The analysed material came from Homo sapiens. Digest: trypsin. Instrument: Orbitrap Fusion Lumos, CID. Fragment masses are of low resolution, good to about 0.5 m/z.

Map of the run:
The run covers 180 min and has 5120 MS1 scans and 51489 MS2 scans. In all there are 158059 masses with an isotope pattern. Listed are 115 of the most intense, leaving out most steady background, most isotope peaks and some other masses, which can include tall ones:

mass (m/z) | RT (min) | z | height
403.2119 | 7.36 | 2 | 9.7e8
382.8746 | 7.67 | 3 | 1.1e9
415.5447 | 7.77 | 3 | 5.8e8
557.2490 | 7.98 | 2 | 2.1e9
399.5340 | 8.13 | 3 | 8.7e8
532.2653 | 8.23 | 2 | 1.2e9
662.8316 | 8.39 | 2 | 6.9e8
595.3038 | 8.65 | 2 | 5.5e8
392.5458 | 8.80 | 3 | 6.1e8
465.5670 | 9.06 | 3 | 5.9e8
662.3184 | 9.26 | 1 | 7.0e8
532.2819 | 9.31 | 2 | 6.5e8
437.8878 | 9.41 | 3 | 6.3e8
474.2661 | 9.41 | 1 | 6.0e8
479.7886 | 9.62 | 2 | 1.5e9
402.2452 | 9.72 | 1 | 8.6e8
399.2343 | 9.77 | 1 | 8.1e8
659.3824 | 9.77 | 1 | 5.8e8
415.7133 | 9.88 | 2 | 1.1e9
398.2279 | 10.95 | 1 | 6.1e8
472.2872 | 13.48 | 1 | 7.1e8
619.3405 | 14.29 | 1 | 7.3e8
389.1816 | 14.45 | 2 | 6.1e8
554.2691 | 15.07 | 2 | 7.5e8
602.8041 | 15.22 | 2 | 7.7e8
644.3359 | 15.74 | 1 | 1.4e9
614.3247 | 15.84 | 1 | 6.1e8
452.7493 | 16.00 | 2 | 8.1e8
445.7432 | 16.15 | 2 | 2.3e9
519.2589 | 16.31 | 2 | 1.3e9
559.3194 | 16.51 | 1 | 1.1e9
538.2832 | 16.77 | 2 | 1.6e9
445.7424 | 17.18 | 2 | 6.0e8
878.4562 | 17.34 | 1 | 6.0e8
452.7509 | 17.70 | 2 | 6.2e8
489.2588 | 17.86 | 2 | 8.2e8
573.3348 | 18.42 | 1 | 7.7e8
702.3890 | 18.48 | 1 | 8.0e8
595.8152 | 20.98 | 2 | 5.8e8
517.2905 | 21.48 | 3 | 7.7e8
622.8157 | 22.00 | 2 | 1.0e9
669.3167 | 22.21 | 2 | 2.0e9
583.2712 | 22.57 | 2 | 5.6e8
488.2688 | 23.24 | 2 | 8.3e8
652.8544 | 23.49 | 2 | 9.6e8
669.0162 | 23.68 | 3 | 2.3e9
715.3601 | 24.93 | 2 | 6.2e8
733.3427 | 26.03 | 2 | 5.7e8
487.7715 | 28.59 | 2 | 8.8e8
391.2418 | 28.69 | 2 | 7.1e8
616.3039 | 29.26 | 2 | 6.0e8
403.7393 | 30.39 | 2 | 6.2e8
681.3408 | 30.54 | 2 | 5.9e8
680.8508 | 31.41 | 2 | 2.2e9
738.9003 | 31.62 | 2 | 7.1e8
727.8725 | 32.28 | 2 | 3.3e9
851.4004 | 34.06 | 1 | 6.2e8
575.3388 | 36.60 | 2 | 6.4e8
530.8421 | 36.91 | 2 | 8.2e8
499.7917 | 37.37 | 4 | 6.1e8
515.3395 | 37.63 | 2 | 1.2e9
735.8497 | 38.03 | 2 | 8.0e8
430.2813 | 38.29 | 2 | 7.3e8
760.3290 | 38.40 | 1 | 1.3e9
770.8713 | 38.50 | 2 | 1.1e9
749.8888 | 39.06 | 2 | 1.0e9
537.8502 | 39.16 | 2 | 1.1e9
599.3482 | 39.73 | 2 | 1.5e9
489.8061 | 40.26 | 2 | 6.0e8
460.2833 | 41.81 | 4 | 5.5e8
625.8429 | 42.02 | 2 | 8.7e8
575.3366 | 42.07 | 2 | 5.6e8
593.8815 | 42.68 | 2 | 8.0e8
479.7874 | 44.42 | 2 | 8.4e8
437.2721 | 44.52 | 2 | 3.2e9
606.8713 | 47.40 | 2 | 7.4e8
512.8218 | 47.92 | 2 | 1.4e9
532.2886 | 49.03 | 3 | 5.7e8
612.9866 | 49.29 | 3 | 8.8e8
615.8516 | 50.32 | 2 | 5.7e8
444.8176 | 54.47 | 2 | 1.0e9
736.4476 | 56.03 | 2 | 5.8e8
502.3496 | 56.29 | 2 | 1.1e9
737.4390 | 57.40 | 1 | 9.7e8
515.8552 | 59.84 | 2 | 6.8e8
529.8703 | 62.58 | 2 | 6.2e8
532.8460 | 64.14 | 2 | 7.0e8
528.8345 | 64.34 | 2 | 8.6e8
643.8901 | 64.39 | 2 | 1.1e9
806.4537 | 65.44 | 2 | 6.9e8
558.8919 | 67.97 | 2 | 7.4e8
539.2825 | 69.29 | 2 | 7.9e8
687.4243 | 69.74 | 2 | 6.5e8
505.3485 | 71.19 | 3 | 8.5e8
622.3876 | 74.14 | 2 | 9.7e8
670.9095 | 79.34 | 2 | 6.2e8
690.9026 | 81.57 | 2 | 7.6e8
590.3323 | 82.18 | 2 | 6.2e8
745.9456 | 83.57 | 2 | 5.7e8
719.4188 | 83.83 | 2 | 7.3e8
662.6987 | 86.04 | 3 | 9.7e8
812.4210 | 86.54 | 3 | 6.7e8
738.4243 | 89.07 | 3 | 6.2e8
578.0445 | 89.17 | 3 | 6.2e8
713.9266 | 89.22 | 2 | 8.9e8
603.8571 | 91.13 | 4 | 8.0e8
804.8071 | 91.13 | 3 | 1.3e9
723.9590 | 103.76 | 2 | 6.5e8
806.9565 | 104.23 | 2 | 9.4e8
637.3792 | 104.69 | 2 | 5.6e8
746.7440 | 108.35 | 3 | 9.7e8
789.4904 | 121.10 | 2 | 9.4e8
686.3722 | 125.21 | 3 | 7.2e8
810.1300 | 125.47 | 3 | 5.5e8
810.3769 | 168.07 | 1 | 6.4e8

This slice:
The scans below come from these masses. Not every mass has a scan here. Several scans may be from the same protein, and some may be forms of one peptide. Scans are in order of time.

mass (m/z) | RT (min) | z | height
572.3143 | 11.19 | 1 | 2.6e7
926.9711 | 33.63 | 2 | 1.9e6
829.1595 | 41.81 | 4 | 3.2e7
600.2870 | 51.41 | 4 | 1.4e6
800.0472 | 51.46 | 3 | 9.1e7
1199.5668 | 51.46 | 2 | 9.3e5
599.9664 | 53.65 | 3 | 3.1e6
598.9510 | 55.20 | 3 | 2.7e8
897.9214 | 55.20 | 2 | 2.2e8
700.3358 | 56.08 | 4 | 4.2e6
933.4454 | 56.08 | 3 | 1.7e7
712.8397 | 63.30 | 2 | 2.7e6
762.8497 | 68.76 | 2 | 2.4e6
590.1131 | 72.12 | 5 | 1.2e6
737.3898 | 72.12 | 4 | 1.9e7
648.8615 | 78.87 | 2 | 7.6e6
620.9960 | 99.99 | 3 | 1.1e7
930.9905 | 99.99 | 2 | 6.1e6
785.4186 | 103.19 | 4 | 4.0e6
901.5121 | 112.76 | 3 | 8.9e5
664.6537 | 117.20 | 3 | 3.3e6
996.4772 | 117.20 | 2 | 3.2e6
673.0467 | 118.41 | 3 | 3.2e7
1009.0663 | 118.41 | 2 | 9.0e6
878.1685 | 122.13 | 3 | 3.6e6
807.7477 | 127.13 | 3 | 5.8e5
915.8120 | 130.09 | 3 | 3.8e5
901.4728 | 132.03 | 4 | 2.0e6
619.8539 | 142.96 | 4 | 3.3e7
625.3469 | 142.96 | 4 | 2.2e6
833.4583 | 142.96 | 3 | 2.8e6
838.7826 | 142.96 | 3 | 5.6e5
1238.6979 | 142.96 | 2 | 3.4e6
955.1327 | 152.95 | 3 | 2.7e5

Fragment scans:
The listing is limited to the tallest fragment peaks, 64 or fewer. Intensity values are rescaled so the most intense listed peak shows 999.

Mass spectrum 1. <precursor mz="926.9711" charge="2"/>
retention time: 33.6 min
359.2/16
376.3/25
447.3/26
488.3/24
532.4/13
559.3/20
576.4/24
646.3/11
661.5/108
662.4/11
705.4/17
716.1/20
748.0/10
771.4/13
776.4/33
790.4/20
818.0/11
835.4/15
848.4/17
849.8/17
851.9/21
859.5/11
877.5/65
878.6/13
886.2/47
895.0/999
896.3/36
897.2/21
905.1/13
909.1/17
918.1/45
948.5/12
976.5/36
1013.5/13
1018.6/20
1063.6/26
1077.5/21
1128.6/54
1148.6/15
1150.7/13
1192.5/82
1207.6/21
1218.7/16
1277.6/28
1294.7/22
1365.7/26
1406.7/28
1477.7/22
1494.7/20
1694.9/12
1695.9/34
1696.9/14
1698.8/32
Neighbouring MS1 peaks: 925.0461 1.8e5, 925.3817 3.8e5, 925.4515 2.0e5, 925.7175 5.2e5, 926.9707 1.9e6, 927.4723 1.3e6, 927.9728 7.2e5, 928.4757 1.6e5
Rank 1: [TMT6plex]-EM[Oxidation]EAELEDERK[TMT6plex]
Confidence: 0.99
Annotated peaks: y(1) 376.3, b(2)-H2O 488.3, y(2) 532.4, y(3) 661.5, y(3) iso1 662.4, y(4) 776.4, b(5) 835.4, prec-H2O++ 918.1, b(6) 948.5, y(6) 1018.6, b(7) 1077.5, b(8) 1192.5, y(10) 1494.7

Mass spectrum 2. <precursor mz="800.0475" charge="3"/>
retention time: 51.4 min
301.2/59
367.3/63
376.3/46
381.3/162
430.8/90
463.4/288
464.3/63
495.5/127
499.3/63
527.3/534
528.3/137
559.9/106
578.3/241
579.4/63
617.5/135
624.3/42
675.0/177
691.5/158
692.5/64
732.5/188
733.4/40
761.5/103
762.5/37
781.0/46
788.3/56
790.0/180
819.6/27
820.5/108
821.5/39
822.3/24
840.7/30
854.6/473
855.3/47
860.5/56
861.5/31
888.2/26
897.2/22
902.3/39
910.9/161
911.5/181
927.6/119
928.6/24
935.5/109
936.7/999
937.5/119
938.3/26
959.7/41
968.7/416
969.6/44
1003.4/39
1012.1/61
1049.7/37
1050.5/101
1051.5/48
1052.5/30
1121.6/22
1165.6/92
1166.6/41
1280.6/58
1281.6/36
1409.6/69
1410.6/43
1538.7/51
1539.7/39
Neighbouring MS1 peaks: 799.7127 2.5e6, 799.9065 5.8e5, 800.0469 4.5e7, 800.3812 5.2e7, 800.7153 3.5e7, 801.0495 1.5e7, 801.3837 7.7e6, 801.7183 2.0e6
Rank 1: [TMT6plex]-APEPHVEEDDDDELDSK[TMT6plex]
Confidence: 0.99
Annotated peaks: b(1) 301.2, y(1) 376.3, b(5)++ or b(2)-NH3 381.3, b(6)++ 430.8, y(2) 463.4, y(2) iso1 464.3, b(7)++ 495.5, a(3) 499.3, b(3) 527.3, b(3) iso1 528.3, b(8)++ 559.9, y(3) 578.3, y(3) iso1 579.4, b(9)++ 617.5, b(4) 624.3, b(10)++ 675.0, y(4) 691.5, y(4) iso1 692.5, b(11)++ 732.5, b(5) 761.5, b(5) iso1 762.5, b(12)-H2O++ 781.0, b(12)++ 790.0, y(12)++ 819.6, y(5) 820.5, y(5) iso1 821.5, b(13)++ 854.6, b(6) 860.5, b(6) iso1 861.5, y(13)++ 888.2, b(14)++ 910.9, y(14)-H2O++ 927.6, y(6) 935.5, y(14)++ 936.7, b(15)++ 968.7, b(16)++ 1012.1, y(16)++ 1049.7, y(7) 1050.5, y(7) iso1 1051.5, y(8) 1165.6, y(8) iso1 1166.6, y(9) 1280.6, y(9) iso1 1281.6, y(10) 1409.6, y(10) iso1 1410.6, y(11) 1538.7, y(11) iso1 1539.7

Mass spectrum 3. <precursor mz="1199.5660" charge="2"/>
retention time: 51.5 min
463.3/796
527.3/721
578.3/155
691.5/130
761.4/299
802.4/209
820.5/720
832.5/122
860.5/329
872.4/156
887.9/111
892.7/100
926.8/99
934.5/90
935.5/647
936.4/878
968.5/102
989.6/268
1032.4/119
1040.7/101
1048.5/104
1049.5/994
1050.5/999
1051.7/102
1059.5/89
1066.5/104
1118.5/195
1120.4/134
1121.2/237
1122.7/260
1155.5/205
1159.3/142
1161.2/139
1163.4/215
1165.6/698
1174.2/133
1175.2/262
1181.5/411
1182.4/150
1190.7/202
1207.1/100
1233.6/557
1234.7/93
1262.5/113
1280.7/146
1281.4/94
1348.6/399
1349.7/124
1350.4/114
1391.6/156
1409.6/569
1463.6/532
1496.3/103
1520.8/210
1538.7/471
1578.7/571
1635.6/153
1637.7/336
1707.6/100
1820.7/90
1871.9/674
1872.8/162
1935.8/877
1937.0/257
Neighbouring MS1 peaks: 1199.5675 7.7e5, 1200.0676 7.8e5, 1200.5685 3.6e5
Same neutral mass as scan 2, at another charge and at about the same time. The peaks in common include that scan's y(7), y(8), y(9), y(10), y(11), y(13)++, y(14)++ and y(16)++.
Rank 1: [TMT6plex]-APEPHVEEDDDDELDSK[TMT6plex]
Confidence: 0.99
Annotated peaks: y(2) 463.3, b(3) 527.3, y(3) 578.3, y(4) 691.5, b(5) 761.4, y(5) 820.5, a(6) 832.5, b(6) 860.5, y(13)++ 887.9, y(6) 935.5, y(14)++ 936.4, b(15)++ 968.5, b(7) 989.6, y(16)++ 1049.5, y(7) 1050.5, y(7) iso1 1051.7, b(8) 1118.5, y(8) 1165.6, prec-H2O++ 1190.7, b(9) 1233.6, b(9) iso1 1234.7, y(9)-H2O 1262.5, y(9) 1280.7, b(10) 1348.6, b(10) iso1 1349.7, y(10)-H2O 1391.6, y(10) 1409.6, b(11) 1463.6, y(11) 1538.7, b(12) 1578.7, y(12) 1637.7, b(13) 1707.6, b(14) 1820.7, y(14) 1871.9, y(14) iso1 1872.8, b(15) 1935.8, b(15) iso1 1937.0

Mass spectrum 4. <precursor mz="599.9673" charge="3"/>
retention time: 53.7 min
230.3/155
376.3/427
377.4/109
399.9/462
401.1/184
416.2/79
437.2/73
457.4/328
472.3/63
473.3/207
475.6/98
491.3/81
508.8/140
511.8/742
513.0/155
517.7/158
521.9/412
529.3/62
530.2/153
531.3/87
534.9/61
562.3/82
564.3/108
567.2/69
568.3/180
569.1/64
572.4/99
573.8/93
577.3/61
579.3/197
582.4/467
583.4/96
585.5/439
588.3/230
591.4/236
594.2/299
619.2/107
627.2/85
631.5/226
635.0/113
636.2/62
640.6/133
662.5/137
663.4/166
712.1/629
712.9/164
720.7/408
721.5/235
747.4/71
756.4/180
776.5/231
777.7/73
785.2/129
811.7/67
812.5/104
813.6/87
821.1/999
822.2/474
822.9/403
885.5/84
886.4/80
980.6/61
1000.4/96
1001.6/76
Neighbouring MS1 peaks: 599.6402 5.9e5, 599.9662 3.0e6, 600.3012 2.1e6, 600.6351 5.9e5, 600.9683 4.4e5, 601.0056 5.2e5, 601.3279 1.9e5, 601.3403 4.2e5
Rank 1: [TMT6plex]-EGNPEEDLTADK[TMT6plex] with a sodium ion in place of a proton (+21.982 Da) (unlocalised)
Confidence: 0.90
Annotated peaks: y(1) 376.3, y(1) iso1 377.4, b(2) 416.2, y(6)++ 457.4, y(2)-H2O 473.3, y(2) 491.3, b(7)++ 511.8, y(7)++ 521.9, b(3) 530.2, y(3) 562.3, b(8)++ 568.3, y(8)-H2O++ 577.3, prec-H2O+++ 594.2, b(9)++ 619.2, b(4) 627.2, y(9)++ 635.0, y(4) 663.4, b(11)++ 712.1, y(11)++ 720.7, b(5) 756.4, y(5) 776.5, y(5) iso1 777.7, b(6) 885.5

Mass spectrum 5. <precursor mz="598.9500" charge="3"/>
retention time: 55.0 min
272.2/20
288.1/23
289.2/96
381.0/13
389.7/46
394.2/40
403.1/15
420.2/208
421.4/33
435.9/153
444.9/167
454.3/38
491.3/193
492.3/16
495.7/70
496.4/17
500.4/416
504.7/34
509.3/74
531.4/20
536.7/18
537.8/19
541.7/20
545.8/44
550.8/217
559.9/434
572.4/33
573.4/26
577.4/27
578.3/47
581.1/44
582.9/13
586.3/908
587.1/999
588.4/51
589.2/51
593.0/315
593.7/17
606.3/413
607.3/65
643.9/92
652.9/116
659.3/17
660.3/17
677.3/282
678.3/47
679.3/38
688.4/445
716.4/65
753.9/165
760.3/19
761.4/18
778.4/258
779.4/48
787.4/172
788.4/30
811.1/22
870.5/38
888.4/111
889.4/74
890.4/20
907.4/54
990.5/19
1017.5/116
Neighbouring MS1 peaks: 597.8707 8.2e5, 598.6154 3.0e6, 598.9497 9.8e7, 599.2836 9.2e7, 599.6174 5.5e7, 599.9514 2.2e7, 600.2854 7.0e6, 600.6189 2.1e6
Rank 1: [TMT6plex]-ELEDATETADAMNR
Confidence: 0.99
Annotated peaks: y(2) 289.2, y(7)++ 389.7, y(3) 420.2, y(3) iso1 421.4, b(6)++ 444.9, y(4) 491.3, y(4) iso1 492.3, b(7)-H2O++ 500.4, y(9)++ 504.7, b(7)++ 509.3, b(8)-H2O++ 550.8, b(8)++ 559.9, b(9)-H2O++ 586.3, prec-H2O+++ 593.0, y(5) 606.3, y(5) iso1 607.3, b(10)-H2O++ 643.9, b(10)++ 652.9, y(6) 677.3, y(6) iso1 678.3, b(11)++ 688.4, b(4) 716.4, b(12)++ 753.9, y(7) 778.4, y(7) iso1 779.4, b(5) 787.4, b(5) iso1 788.4, b(13)++ 811.1, b(6)-H2O 870.5, b(6) 888.4, y(8) 907.4, b(7) 1017.5

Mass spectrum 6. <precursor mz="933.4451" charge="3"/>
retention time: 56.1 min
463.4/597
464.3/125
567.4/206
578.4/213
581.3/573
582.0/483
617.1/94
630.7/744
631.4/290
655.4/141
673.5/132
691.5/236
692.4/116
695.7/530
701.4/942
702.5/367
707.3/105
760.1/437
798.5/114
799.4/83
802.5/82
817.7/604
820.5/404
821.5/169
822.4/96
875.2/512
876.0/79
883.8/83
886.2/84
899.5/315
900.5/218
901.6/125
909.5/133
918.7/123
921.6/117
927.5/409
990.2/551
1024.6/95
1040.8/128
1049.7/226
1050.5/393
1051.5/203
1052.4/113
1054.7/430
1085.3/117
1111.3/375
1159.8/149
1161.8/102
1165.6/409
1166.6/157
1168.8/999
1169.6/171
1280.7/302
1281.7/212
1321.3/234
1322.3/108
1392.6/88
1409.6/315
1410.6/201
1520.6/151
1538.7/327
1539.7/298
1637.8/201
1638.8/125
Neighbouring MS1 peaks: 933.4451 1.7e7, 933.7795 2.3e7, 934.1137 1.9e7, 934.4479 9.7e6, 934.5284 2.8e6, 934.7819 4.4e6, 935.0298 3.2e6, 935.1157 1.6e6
Relative to scan 2, this peptide measures about 400.19 Da heavier. Shared peaks include that scan's y(4), y(5), y(7), y(8), y(9), y(10), y(11) and y(16)++. Shifted by that mass, divided by the ion's charge: scan 2's b(1) to 701.4 (b(4) here), b(4) to 1024.6 (b(7) here), b(5) to 1161.8 (b(8) here), b(7)++ to 695.7 (b(10)++ here), b(8)++ to 760.1 (b(11)++ here).
Rank 1: [Acetyl]-TEK[TMT6plex]APEPHVEEDDDDELDSK[TMT6plex]
Confidence: 0.99
Annotated peaks: y(2) 463.4, y(2) iso1 464.3, y(3) 578.4, b(8)++ 581.3, y(4)-H2O or a(4) 673.5, y(4) 691.5, y(4) iso1 692.4, b(10)++ 695.7, b(4) 701.4, b(4) iso1 702.5, b(11)++ 760.1, b(5) 798.5, y(5)-H2O 802.5, b(12)++ 817.7, y(5) 820.5, y(5) iso1 821.5, b(13)++ 875.2, b(6)-H2O 909.5, b(15)++ 990.2, b(7) 1024.6, y(16)++ 1049.7, y(7) 1050.5, y(7) iso1 1051.5, b(16)++ 1054.7, y(17)++ 1085.3, b(17)++ 1111.3, b(18)-H2O++ 1159.8, b(8) 1161.8, y(8) 1165.6, y(8) iso1 1166.6, b(18)++ 1168.8, y(9) 1280.7, y(9) iso1 1281.7, y(10) 1409.6, y(10) iso1 1410.6, y(11) 1538.7, y(11) iso1 1539.7, y(12) 1637.8, y(12) iso1 1638.8

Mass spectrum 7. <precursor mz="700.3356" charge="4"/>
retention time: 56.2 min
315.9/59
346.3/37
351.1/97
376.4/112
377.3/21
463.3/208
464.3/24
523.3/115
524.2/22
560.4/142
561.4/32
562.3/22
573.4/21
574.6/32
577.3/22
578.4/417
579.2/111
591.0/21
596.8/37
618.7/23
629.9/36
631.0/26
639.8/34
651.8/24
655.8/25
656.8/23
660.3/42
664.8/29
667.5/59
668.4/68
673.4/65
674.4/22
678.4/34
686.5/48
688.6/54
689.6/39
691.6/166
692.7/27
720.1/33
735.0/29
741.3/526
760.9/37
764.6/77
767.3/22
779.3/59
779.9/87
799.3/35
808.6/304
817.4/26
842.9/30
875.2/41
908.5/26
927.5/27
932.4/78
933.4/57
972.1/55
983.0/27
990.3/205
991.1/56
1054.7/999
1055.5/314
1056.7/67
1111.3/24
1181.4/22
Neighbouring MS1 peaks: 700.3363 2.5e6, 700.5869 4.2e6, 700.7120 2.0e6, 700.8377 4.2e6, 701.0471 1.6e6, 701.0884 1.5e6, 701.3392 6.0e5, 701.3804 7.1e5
Same neutral mass as scan 6, in a different charge state and at about the same time. Shared peaks include scan 6's b(12)++, b(13)++, b(15)++, b(16)++, b(17)++, y(2), y(3) and y(4).
Rank 1: [Acetyl]-TEK[TMT6plex]APEPHVEEDDDDELDSK[TMT6plex]
Confidence: 0.99
Annotated peaks: b(4)++ 351.1, y(1) 376.4, y(1) iso1 377.3, y(2) 463.3, y(2) iso1 464.3, y(3)-H2O 560.4, y(3) 578.4, y(3) iso1 579.2, y(4) 691.6, y(4) iso1 692.7, b(17)+++ 741.3, b(19)+++ or b(12)-H2O++ 808.6, b(12)++ 817.4, b(13)++ 875.2, b(15)++ 990.3, b(16)++ 1054.7, b(17)++ 1111.3

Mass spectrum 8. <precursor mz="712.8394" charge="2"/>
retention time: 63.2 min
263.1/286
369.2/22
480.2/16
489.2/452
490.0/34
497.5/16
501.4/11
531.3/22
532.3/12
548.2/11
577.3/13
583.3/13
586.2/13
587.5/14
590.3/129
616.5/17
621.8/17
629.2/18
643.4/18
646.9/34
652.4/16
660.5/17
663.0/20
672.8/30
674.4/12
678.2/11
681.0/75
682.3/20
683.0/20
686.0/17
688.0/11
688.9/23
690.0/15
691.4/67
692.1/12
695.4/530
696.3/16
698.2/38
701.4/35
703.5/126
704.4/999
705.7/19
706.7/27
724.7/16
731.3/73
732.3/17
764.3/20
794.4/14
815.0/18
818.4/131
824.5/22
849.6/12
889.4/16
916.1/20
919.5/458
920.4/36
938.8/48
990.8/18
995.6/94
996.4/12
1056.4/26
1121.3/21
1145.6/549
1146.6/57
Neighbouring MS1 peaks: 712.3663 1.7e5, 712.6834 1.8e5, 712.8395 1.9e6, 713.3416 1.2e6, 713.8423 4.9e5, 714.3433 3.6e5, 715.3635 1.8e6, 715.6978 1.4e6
Rank 1: unidentified

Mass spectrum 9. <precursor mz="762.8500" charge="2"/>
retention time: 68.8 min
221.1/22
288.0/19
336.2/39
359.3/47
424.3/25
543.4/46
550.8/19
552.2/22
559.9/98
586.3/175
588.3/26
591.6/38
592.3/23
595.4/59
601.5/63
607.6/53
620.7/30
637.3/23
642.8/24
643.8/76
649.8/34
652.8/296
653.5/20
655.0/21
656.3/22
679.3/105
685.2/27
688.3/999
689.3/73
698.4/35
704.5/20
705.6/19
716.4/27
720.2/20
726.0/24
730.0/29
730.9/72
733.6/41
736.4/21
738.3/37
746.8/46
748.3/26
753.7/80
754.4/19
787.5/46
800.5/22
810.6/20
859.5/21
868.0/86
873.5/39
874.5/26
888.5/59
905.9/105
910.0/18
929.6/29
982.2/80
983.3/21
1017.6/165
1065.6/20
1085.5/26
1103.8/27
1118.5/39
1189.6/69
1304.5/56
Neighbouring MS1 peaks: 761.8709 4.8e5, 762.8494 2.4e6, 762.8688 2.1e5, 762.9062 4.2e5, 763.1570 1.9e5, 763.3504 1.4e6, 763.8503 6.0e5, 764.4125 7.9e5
Compared with scan 5, the neutral mass is about 270.14 Da lighter. Recurring here: scan 5's b(4), b(5), b(6) and b(7). Moved by the same mass: that scan's y(4) to 221.1 (y(2) here), y(5) to 336.2 (y(3) here), y(8) to 637.3 (y(6) here).
Rank 1: [TMT6plex]-ELEDATETADAM
Confidence: 0.99
Annotated peaks: y(2) 221.1, y(3) 336.2, b(1) 359.3, b(3) 601.5, y(6) 637.3, a(4) 688.3, b(4)-H2O 698.4, b(4) 716.4, y(7) 738.3, prec-H2O++ 753.7, b(5) 787.5, b(6) 888.5, b(7) 1017.6, b(8) 1118.5, b(9) 1189.6, b(10) 1304.5

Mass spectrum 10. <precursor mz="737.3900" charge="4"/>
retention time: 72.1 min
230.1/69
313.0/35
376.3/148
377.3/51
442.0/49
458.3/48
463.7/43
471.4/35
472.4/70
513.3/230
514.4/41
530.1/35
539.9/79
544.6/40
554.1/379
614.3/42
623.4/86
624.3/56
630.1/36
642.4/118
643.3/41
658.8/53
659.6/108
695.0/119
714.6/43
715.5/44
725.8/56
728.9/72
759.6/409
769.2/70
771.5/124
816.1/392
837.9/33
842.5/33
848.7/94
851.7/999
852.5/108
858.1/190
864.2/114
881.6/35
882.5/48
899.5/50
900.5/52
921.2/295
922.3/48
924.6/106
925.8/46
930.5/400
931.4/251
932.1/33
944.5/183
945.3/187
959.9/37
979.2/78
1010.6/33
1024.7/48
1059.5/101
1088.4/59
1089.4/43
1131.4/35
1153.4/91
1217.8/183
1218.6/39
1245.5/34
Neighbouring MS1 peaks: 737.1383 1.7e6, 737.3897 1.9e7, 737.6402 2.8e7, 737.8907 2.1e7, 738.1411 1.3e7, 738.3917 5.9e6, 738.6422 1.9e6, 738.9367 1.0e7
Rank 1: [TMT6plex]-EVQK[TMT6plex]YPNAELAWC[Carbamidomethyl]QEEHK[TMT6plex]
Confidence: 0.99
Annotated peaks: y(1) 376.3, y(1) iso1 377.3, b(2) 458.3, b(4)++ 472.4, y(2) 513.3, y(2) iso1 514.4, b(5)++ 554.1, y(7)++ 623.4, y(3) 642.4, y(3) iso1 643.3, y(8)++ 658.8, b(7)++ 659.6, b(8)++ 695.0, y(9)++ 715.5, b(9)++ 759.6, y(4) 771.5, b(10)++ 816.1, b(11)++ 851.7, y(5)-NH3 882.5, y(5) 899.5, y(13)++ 921.2, b(12)++ 944.5, b(13)++ 1024.7, y(6) 1059.5, b(15)++ 1153.4, b(16)++ 1217.8, y(7) 1245.5

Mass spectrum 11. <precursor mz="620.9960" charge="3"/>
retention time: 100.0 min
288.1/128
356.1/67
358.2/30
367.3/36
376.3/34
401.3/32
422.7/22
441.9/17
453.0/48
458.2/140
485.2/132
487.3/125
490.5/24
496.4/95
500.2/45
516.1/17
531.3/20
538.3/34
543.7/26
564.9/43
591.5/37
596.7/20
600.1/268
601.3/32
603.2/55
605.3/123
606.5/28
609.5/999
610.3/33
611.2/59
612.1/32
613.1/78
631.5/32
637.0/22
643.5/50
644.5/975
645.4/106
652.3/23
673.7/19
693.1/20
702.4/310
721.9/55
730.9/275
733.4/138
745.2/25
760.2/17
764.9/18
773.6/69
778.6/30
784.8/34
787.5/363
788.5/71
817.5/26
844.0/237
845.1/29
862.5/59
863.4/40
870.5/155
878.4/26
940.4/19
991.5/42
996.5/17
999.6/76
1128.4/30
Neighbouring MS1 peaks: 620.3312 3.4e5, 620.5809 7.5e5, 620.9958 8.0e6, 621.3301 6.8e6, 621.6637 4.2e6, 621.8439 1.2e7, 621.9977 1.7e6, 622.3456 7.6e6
Rank 1: [TMT6plex]-IMGIPEEEQM[Oxidation]GLLR
Confidence: 0.99
Annotated peaks: y(2) 288.1, y(3) 401.3, y(4) 458.2, y(8)-H2O++ 487.3, y(8)++ 496.4, b(7)++ 500.2, b(3) 531.3, b(8)++ 564.9, y(5) 605.3, y(5) iso1 606.5, y(10)++ 609.5, b(4) 644.5, b(4) iso1 645.4, b(10)++ 702.4, b(11)++ 730.9, y(6) 733.4, b(12)++ 787.5, b(13)++ 844.0, y(7) 862.5, y(7) iso1 863.4, b(6) 870.5, y(8) 991.5, b(7) 999.6, b(8) 1128.4

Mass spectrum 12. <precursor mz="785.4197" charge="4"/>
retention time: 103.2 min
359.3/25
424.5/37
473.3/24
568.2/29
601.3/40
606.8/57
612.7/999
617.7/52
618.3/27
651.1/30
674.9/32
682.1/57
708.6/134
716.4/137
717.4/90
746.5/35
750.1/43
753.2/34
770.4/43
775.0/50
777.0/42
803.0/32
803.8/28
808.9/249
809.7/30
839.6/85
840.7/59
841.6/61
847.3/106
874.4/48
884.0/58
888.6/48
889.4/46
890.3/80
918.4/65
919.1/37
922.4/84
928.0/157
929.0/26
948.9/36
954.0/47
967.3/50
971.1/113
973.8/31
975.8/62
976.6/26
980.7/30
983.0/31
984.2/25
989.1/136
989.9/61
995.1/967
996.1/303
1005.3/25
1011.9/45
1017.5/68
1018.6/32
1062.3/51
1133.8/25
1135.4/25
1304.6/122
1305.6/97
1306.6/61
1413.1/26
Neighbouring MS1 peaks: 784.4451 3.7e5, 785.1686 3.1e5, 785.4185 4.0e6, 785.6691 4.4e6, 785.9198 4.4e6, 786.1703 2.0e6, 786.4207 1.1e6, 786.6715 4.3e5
Compared with scan 5, the neutral mass is about 1343.82 Da heavier. The peaks in common include that scan's b(4), b(6) and b(7).
Rank 1: [TMT6plex]-ELEDATETADAMNREVSSLK[TMT6plex]NK[TMT6plex]
Confidence: 0.99
Annotated peaks: b(3) 601.3, y(12)+++ 612.7, b(4) 716.4, y(18)+++ 808.9, b(6) 888.6, y(21)+++ 928.0, y(13)++ 975.8, b(7) 1017.5, b(7) iso1 1018.6, b(10) 1304.6, b(10) iso1 1305.6

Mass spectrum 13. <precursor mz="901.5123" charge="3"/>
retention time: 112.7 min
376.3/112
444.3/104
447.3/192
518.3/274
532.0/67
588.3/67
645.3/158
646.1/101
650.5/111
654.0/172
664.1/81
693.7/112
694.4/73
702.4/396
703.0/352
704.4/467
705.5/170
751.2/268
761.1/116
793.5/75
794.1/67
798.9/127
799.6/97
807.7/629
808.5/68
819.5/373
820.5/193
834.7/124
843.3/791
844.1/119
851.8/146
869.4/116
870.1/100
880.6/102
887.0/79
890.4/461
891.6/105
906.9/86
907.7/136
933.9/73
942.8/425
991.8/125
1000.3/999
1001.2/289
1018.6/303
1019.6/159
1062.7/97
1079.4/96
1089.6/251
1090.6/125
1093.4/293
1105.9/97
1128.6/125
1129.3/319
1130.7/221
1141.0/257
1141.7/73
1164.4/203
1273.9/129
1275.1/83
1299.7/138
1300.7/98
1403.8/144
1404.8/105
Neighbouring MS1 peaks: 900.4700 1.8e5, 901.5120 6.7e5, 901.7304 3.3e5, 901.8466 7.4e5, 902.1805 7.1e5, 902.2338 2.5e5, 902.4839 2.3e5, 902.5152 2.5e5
Rank 1: [TMT6plex]-VDK[TMT6plex]NFINNPLAQADWAAK[TMT6plex]
Confidence: 0.99
Annotated peaks: y(1) 376.3, b(2) 444.3, y(2) 447.3, y(3) 518.3, b(5)++ 532.0, b(6)++ 588.3, b(7)++ 645.3, y(10)++ 650.5, b(8)++ 702.4, y(4) 704.4, y(4) iso1 705.5, b(9)++ 751.2, b(10)++ 807.7, y(5) 819.5, y(5) iso1 820.5, b(11)++ 843.3, y(6) 890.4, y(6) iso1 891.6, b(12)++ 906.9, b(13)++ 942.8, b(14)++ 1000.3, y(7) 1018.6, y(7) iso1 1019.6, b(5) 1062.7, y(8) 1089.6, y(8) iso1 1090.6, b(15)++ 1093.4, b(16)++ 1128.6, b(17)++ 1164.4, y(10) 1299.7, y(10) iso1 1300.7, b(8) 1403.8, b(8) iso1 1404.8

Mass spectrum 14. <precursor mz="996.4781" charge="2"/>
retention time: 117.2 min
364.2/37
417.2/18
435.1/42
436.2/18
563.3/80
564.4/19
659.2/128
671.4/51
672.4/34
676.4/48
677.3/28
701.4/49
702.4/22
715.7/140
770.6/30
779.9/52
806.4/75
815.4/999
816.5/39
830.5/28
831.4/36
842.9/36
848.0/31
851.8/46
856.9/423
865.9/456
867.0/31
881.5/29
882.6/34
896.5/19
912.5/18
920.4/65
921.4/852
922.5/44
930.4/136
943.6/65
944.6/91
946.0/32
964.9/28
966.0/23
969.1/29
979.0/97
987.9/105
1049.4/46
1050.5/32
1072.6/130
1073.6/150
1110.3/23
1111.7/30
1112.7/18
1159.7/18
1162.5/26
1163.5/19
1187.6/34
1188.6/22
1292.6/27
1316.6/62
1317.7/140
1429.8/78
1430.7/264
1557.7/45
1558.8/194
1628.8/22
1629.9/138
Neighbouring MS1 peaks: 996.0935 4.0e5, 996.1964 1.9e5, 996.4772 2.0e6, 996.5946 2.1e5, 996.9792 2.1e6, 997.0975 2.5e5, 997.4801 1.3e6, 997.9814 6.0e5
Rank 1: [TMT6plex]-TQLEELEDELQATED
Confidence: 0.90
Annotated peaks: y(3) 364.2, y(4)-H2O 417.2, y(4) 435.1, y(5) 563.3, y(5) iso1 564.4, y(6) 676.4, y(6) iso1 677.3, b(4) 701.4, b(4) iso1 702.4, b(5) 830.5, y(8) 920.4, b(6) 943.6, y(9) 1049.4, y(9) iso1 1050.5, b(7) 1072.6, y(10) 1162.5, y(10) iso1 1163.5, b(8) 1187.6, b(8) iso1 1188.6, b(9) 1316.6, b(10) 1429.8, b(11) 1557.7, b(12) 1628.8

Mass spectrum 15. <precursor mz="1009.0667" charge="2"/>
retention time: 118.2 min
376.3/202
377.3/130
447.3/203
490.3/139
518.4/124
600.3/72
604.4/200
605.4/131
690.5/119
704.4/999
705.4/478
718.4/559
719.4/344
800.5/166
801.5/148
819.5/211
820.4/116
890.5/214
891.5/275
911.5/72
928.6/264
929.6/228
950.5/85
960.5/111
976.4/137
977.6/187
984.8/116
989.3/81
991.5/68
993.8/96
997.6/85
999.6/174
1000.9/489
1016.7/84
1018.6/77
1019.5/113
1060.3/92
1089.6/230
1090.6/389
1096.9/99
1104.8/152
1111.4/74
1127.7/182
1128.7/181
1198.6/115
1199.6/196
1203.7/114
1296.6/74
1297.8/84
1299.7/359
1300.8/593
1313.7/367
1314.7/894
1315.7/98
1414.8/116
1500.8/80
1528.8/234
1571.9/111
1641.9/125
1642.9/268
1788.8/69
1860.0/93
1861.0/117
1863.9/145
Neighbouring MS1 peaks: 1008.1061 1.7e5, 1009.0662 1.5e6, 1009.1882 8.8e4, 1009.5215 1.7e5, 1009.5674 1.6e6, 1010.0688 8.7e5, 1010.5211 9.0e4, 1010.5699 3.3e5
Against scan 13, this peptide measures about 685.40 Da lighter. Shared peaks include scan 13's y(2), y(3), y(4), y(5), y(6), y(7), y(8) and y(10). Moved by the same mass: that scan's b(5) to 377.3 (b(1) here), b(8) to 718.4 (b(4) here).
Rank 1: [TMT6plex]-FINNPLAQADWAAK[TMT6plex]
Confidence: 0.99
Annotated peaks: y(1) 376.3, b(1) 377.3, y(2) 447.3, b(2) 490.3, y(3) 518.4, b(3) 604.4, a(4) 690.5, y(4) 704.4, y(4) iso1 705.4, b(4) 718.4, y(5) 819.5, y(5) iso1 820.4, y(6) 890.5, b(6)-NH3 911.5, b(6) 928.6, b(7) 999.6, prec-NH3++ 1000.9, y(7) 1018.6, y(8) 1089.6, b(8) 1127.7, b(9) 1198.6, b(10)-NH3 1296.6, y(10) 1299.7, b(10) 1313.7, b(13) 1641.9

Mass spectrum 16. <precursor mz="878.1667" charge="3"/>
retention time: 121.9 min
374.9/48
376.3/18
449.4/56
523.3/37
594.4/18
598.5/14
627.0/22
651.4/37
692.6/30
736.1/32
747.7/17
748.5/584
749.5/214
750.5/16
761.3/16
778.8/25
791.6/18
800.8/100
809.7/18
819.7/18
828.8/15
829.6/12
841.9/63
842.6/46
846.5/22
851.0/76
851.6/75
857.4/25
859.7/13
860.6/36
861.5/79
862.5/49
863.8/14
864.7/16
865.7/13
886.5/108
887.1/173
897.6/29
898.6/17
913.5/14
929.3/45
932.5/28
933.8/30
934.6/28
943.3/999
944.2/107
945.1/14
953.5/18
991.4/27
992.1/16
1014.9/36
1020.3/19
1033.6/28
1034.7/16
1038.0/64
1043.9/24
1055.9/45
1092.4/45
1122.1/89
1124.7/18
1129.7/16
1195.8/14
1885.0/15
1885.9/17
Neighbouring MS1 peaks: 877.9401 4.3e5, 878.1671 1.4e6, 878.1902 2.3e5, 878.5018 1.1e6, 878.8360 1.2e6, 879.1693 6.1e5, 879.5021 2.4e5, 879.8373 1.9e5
Rank 1: [TMT6plex]-RIIGLDQVAGMSETALPGAFK[TMT6plex]
Confidence: 0.99
Annotated peaks: y(5)++ 374.9, b(6)++ 449.4, y(2) 523.3, b(10)++ 627.0, b(11)++ 692.6, b(12)++ 736.1, y(5) 748.5, y(5) iso1 749.5, b(13)++ 800.8, b(14)-H2O++ 841.9, b(14)++ 851.0, y(6) 861.5, y(6) iso1 862.5, b(15)++ 886.5, b(6) 897.6, b(6) iso1 898.6, y(7) 932.5, b(16)++ 943.3, y(8) 1033.6, y(8) iso1 1034.7, b(19)++ 1055.9, b(16) 1885.0, b(16) iso1 1885.9

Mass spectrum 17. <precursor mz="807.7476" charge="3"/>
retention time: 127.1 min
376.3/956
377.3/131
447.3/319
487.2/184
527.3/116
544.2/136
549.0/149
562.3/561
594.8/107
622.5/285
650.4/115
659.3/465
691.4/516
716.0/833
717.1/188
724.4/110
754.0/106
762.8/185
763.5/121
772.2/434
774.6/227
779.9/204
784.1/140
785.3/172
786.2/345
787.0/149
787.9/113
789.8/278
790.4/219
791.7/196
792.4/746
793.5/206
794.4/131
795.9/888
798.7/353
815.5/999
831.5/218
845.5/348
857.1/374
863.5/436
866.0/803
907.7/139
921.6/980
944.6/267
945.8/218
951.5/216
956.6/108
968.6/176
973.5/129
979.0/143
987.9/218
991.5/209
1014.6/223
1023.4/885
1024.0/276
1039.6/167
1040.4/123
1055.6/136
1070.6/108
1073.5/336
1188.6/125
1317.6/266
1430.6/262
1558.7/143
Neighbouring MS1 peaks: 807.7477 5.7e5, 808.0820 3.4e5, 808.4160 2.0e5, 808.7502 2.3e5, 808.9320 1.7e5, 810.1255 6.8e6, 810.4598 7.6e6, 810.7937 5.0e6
Rank 1: [TMT6plex]-TQ[Deamidated]LEELEDELQATEDAK[TMT6plex]
Confidence: 0.90
Annotated peaks: y(1) 376.3, y(1) iso1 377.3, y(2) 447.3, y(3) 562.3, b(8)++ 594.8, b(9)-H2O++ 650.4, b(9)++ 659.3, y(4) 691.4, b(10)++ 716.0, b(11)++ 779.9, y(5) 792.4, y(5) iso1 793.5, y(12)++ 795.9, b(12)++ 815.5, b(5) 831.5, y(6)-H2O 845.5, b(13)-H2O++ 857.1, y(6) 863.5, b(13)++ 866.0, b(14)-H2O++ 921.6, b(6) 944.6, y(7)-H2O 973.5, b(15)-H2O++ 979.0, b(15)++ 987.9, y(7) 991.5, b(16)-H2O++ 1014.6, b(16)++ 1023.4, b(7)-H2O 1055.6, b(7) 1073.5, b(8) 1188.6, b(9) 1317.6, b(10) 1430.6, b(11) 1558.7

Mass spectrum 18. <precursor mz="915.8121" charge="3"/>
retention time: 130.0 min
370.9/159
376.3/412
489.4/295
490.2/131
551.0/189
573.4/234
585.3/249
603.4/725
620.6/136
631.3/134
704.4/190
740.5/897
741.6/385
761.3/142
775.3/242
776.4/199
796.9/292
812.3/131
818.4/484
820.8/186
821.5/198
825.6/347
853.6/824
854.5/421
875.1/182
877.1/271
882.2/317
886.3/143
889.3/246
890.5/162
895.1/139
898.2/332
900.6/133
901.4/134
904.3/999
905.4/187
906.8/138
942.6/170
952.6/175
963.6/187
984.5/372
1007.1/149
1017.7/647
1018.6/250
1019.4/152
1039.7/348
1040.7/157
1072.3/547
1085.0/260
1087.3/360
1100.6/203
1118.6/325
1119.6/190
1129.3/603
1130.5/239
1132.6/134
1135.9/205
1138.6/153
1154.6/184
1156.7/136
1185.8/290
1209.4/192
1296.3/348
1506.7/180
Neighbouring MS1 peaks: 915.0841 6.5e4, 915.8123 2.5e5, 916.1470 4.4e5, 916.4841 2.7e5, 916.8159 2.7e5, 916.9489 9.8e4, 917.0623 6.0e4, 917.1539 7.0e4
Rank 1: [TMT6plex]-VEDMAELTC[Carbamidomethyl]LN[Deamidated]EASVLHNLK[TMT6plex]
Confidence: 0.95
Annotated peaks: y(4)++ 370.9, y(1) 376.3, y(2) 489.4, y(2) iso1 490.2, b(3) 573.4, y(3)-H2O 585.3, y(3) 603.4, y(9)++ 620.6, b(4) 704.4, y(4) 740.5, y(4) iso1 741.6, b(12)++ 818.4, y(5) 853.6, y(5) iso1 854.5, y(6) 952.6, b(7) 1017.7, b(7) iso1 1018.6, y(7) 1039.7, y(7) iso1 1040.7, b(17)++ 1072.3, y(17)++ 1087.3, b(8)-H2O 1100.6, b(8) 1118.6, b(8) iso1 1119.6, b(18)++ 1129.3, b(19)++ 1185.8, y(19)++ 1209.4, b(11) 1506.7

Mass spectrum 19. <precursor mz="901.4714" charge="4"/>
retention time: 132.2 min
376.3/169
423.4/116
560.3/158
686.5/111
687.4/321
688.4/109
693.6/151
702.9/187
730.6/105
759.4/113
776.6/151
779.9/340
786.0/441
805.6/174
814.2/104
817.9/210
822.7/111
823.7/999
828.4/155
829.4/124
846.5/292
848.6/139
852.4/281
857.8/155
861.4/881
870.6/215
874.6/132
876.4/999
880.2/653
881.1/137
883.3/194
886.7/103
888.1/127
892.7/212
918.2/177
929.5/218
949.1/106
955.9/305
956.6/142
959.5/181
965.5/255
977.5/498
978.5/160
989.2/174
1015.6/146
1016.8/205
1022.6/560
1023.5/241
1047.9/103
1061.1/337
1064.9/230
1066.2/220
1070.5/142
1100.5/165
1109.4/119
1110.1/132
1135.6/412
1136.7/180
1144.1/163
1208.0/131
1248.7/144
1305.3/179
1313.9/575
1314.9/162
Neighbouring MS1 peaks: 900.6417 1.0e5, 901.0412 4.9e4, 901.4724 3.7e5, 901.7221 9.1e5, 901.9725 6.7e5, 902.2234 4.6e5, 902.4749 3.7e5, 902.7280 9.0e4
Rank 1: [TMT6plex]-NTDQASMPDNTAAQK[TMT6plex]VSHLLGINVTDFTR
Confidence: 0.99
Annotated peaks: b(3) 560.3, y(12)++ 693.6, b(5) 759.4, b(18)+++ or y(14)++ 786.0, b(19)+++ 823.7, b(6) 846.5, y(7) 852.4, b(20)+++ 861.4, y(22)+++ 876.4, b(21)+++ 880.2, b(23)+++ 955.9, b(7)-H2O 959.5, y(8) 965.5, b(7) 977.5, b(7) iso1 978.5, y(9) 1022.6, y(9) iso1 1023.5, b(26)+++ 1061.1, y(17)++ 1064.9, b(16)++ 1066.2, y(10) 1135.6, y(10) iso1 1136.7, y(20)++ 1208.0, y(11) 1248.7, y(22)++ 1313.9

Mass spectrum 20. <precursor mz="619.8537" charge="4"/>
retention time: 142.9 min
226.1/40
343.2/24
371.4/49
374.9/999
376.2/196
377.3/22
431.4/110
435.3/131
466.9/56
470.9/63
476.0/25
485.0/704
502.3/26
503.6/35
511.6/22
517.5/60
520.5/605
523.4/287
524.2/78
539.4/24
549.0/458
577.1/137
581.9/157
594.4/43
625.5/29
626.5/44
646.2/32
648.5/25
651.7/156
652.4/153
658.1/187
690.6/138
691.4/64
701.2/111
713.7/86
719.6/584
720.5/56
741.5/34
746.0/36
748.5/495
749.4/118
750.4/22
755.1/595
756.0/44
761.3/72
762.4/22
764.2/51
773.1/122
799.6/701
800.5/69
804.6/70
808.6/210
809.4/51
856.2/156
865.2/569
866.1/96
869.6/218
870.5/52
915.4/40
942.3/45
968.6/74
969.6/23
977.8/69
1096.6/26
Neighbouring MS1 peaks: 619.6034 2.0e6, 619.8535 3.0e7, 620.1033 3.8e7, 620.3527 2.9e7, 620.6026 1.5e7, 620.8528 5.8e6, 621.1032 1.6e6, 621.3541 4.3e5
Against scan 16, this peptide measures about 156.09 Da lighter. Recurring here: that scan's y(2), y(5) and y(5)++. Moved by the same mass, divided by the ion's charge: that scan's b(6) to 741.5 (b(5) here), b(10)++ to 549.0 (b(9)++ here), b(12)++ to 658.1 (b(11)++ here), b(14)++ to 773.1 (b(13)++ here), b(15)++ to 808.6 (b(14)++ here).
Rank 1: [TMT6plex]-IIGLDQVAGMSETALPGAFK[TMT6plex]
Confidence: 0.99
Annotated peaks: b(1) 343.2, y(5)++ 374.9, y(1) 376.2, y(1) iso1 377.3, y(6)++ 431.4, b(6)++ 435.3, y(7)++ 466.9, b(7)++ 485.0, y(8)++ 517.5, b(8)++ 520.5, y(2) 523.4, y(2) iso1 524.2, b(9)++ 549.0, y(9)++ 581.9, y(3) 594.4, y(10)++ 625.5, b(4) 626.5, b(11)++ 658.1, b(12)-H2O++ 713.7, y(12)++ 719.6, b(5) 741.5, y(5) 748.5, y(5) iso1 749.4, y(13)++ 755.1, b(13)++ 773.1, b(14)-H2O++ 799.6, y(14)++ 804.6, b(14)++ 808.6, b(15)-H2O++ 856.2, b(15)++ 865.2, b(6) 869.6, b(6) iso1 870.5, b(7) 968.6, b(7) iso1 969.6, b(9) 1096.6

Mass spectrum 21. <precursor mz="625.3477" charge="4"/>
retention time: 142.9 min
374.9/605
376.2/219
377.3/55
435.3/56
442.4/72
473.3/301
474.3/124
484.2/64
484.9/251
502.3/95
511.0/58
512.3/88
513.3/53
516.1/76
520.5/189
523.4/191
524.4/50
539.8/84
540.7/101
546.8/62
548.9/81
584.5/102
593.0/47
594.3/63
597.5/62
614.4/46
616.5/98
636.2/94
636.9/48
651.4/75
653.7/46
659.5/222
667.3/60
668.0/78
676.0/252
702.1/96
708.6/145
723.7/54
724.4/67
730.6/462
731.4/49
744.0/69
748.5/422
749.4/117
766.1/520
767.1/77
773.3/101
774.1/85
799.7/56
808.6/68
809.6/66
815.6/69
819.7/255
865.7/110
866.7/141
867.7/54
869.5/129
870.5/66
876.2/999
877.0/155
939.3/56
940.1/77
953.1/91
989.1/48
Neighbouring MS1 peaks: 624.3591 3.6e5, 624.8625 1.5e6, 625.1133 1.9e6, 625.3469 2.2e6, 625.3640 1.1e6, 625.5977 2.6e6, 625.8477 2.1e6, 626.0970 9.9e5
Compared with scan 20, the neutral mass is about 21.98 Da heavier. Recurring here: scan 20's b(6), y(1), y(2), y(3), y(5) and y(5)++. Moved by the same mass, divided by the ion's charge: scan 20's b(14)++ to 819.7, b(15)++ to 876.2, y(10)++ to 636.2, y(12)++ to 730.6, y(13)++ to 766.1.
Rank 1: [TMT6plex]-IIGLDQVAGMSETALPGAFK[TMT6plex] plus a sodium ion in place of a proton (+21.982 Da), site not determined
Confidence: 0.90
Annotated peaks: y(5)++ 374.9, y(1) 376.2, y(1) iso1 377.3, y(2) 523.4, y(2) iso1 524.4, y(3) 594.3, y(10)++ 636.2, y(4) 651.4, y(11)++ 702.1, y(12)++ 730.6, y(5) 748.5, y(5) iso1 749.4, y(13)++ 766.1, y(14)++ 815.6, b(14)++ 819.7, b(6) 869.5, b(6) iso1 870.5, b(15)++ 876.2, b(17)++ 953.1

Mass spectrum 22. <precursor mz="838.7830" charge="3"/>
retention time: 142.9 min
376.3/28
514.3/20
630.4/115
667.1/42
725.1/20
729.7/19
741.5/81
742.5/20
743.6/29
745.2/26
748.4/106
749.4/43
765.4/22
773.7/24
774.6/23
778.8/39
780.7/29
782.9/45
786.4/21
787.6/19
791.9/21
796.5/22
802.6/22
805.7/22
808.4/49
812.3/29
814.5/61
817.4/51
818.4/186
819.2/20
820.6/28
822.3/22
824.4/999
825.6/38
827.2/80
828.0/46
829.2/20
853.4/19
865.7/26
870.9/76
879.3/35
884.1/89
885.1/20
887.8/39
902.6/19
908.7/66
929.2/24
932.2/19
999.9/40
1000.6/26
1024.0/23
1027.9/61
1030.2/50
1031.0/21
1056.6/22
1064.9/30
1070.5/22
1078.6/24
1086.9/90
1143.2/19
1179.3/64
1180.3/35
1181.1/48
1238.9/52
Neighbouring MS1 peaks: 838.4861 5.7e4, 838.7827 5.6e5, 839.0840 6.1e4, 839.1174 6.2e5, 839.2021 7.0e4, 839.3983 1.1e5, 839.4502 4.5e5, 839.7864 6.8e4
Rank 1: [TMT6plex]-IIGLDQVAGMSETALPGAFK[TMT6plex] plus a calcium ion in place of two protons (+37.947 Da), site not determined
Confidence: 0.40
Annotated peaks: y(1) 376.3, b(5) or b(12)++ 741.5, y(5) 748.4, y(5) iso1 749.4, b(13)++ 791.9, b(14)-H2O++ 818.4, b(14)++ 827.2, b(15)++ 884.1, y(18)++ 1030.2, y(19)++ 1086.9

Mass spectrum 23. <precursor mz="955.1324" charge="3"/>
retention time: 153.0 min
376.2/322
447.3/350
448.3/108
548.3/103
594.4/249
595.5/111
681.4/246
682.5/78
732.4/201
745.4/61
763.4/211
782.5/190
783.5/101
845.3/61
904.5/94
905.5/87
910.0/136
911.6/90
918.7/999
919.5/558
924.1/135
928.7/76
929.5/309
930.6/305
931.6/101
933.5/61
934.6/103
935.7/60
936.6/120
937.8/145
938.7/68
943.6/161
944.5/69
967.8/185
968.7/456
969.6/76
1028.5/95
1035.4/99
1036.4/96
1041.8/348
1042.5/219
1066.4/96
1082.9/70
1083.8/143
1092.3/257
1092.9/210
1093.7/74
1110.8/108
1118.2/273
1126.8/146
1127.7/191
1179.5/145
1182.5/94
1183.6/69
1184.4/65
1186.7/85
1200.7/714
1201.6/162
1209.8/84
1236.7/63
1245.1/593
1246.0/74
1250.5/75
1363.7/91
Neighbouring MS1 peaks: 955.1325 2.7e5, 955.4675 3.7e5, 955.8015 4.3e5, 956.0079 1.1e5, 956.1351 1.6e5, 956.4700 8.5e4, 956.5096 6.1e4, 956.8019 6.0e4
Rank 1: [TMT6plex]-LDC[Carbamidomethyl]QSAMFNDYNFVFTSFAK[TMT6plex]
Confidence: 0.90
Annotated peaks: y(1) 376.2, y(2) 447.3, y(2) iso1 448.3, y(3) 594.4, y(3) iso1 595.5, y(4) 681.4, y(4) iso1 682.5, y(5) 782.5, y(5) iso1 783.5, b(12)++ 845.3, b(6) 904.5, y(6)-H2O 911.6, b(13)++ 918.7, y(6) 929.5, b(14)++ 967.8, y(7) 1028.5, b(7) 1035.4, b(15)++ 1041.8, b(16)++ 1092.3, b(8) 1182.5, b(8) iso1 1183.6

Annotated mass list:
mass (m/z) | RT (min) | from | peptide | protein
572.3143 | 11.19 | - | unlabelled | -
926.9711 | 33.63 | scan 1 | [TMT6plex]-EM[Oxidation]EAELEDERK[TMT6plex] | MYH9
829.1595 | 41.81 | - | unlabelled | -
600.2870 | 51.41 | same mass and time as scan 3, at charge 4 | [TMT6plex]-APEPHVEEDDDDELDSK[TMT6plex] | ARHGDIB
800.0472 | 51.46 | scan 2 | [TMT6plex]-APEPHVEEDDDDELDSK[TMT6plex] | ARHGDIB
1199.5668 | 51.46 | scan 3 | [TMT6plex]-APEPHVEEDDDDELDSK[TMT6plex] | ARHGDIB
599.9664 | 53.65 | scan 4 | [TMT6plex]-EGNPEEDLTADK[TMT6plex] + a sodium ion in place of a proton (+21.982 Da) (site open) | CAPG
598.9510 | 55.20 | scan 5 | [TMT6plex]-ELEDATETADAMNR | MYH9
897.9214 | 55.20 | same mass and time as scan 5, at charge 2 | [TMT6plex]-ELEDATETADAMNR | MYH9
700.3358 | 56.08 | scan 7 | [Acetyl]-TEK[TMT6plex]APEPHVEEDDDDELDSK[TMT6plex] | ARHGDIB
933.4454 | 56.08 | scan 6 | [Acetyl]-TEK[TMT6plex]APEPHVEEDDDDELDSK[TMT6plex] | ARHGDIB
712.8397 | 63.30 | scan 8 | unlabelled | -
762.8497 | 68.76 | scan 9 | [TMT6plex]-ELEDATETADAM | MYH9
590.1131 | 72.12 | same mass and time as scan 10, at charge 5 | [TMT6plex]-EVQK[TMT6plex]YPNAELAWC[Carbamidomethyl]QEEHK[TMT6plex] | OGDH
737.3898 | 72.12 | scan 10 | [TMT6plex]-EVQK[TMT6plex]YPNAELAWC[Carbamidomethyl]QEEHK[TMT6plex] | OGDH
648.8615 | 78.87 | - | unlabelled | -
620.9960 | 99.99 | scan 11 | [TMT6plex]-IMGIPEEEQM[Oxidation]GLLR | MYH9
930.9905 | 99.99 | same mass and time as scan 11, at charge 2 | [TMT6plex]-IMGIPEEEQM[Oxidation]GLLR | MYH9
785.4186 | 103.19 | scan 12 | [TMT6plex]-ELEDATETADAMNREVSSLK[TMT6plex]NK[TMT6plex] | MYH9
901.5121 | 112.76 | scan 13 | [TMT6plex]-VDK[TMT6plex]NFINNPLAQADWAAK[TMT6plex] | MYH9
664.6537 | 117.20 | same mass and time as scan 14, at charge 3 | [TMT6plex]-TQLEELEDELQATED | MYH9 (or a close relative)
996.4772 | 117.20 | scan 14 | [TMT6plex]-TQLEELEDELQATED | MYH9 (or a close relative)
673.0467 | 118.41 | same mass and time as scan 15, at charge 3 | [TMT6plex]-FINNPLAQADWAAK[TMT6plex] | MYH9
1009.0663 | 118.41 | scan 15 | [TMT6plex]-FINNPLAQADWAAK[TMT6plex] | MYH9
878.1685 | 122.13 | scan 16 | [TMT6plex]-RIIGLDQVAGMSETALPGAFK[TMT6plex] | MYH9
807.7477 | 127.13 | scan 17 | [TMT6plex]-TQ[Deamidated]LEELEDELQATEDAK[TMT6plex] | MYH9 (or a close relative)
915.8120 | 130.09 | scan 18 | [TMT6plex]-VEDMAELTC[Carbamidomethyl]LN[Deamidated]EASVLHNLK[TMT6plex] | MYH9 (or a close relative)
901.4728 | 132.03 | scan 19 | [TMT6plex]-NTDQASMPDNTAAQK[TMT6plex]VSHLLGINVTDFTR | MYH9
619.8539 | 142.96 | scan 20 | [TMT6plex]-IIGLDQVAGMSETALPGAFK[TMT6plex] | MYH9
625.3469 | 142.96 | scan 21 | [TMT6plex]-IIGLDQVAGMSETALPGAFK[TMT6plex] plus a sodium ion in place of a proton (+21.982 Da), site not determined | MYH9
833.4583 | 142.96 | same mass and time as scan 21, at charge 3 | [TMT6plex]-IIGLDQVAGMSETALPGAFK[TMT6plex] with a sodium ion in place of a proton (+21.982 Da) (unlocalised) | MYH9
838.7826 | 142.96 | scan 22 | [TMT6plex]-IIGLDQVAGMSETALPGAFK[TMT6plex] with a calcium ion in place of two protons (+37.947 Da); the site is not settled (only a guess) | MYH9, if the peptide is right
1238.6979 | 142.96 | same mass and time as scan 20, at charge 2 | [TMT6plex]-IIGLDQVAGMSETALPGAFK[TMT6plex] | MYH9
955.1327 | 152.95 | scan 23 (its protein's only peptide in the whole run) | [TMT6plex]-LDC[Carbamidomethyl]QSAMFNDYNFVFTSFAK[TMT6plex] | AMD1 (rests on one peptide)

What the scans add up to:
- Scans 1, 5, 9, 11, 12, 13, 14, 15, 16, 17, 18, 19, 20 and 21: 13 peptides of Myosin-9 (MYH9, P35579). These scans cover residues 12-29, 83-102, 328-341, 359-387, 617-637, 1539-1555, 1593-1603 and 1899-1920 of its 1960 residues. 3 of the peptides could also come from a close relative. Scan 22 may belong here too.
- Scans 2, 3, 6 and 7: 2 peptides of Rho GDP-dissociation inhibitor 2 (ARHGDIB, P52566). These scans cover residues 2-21 of its 201 residues.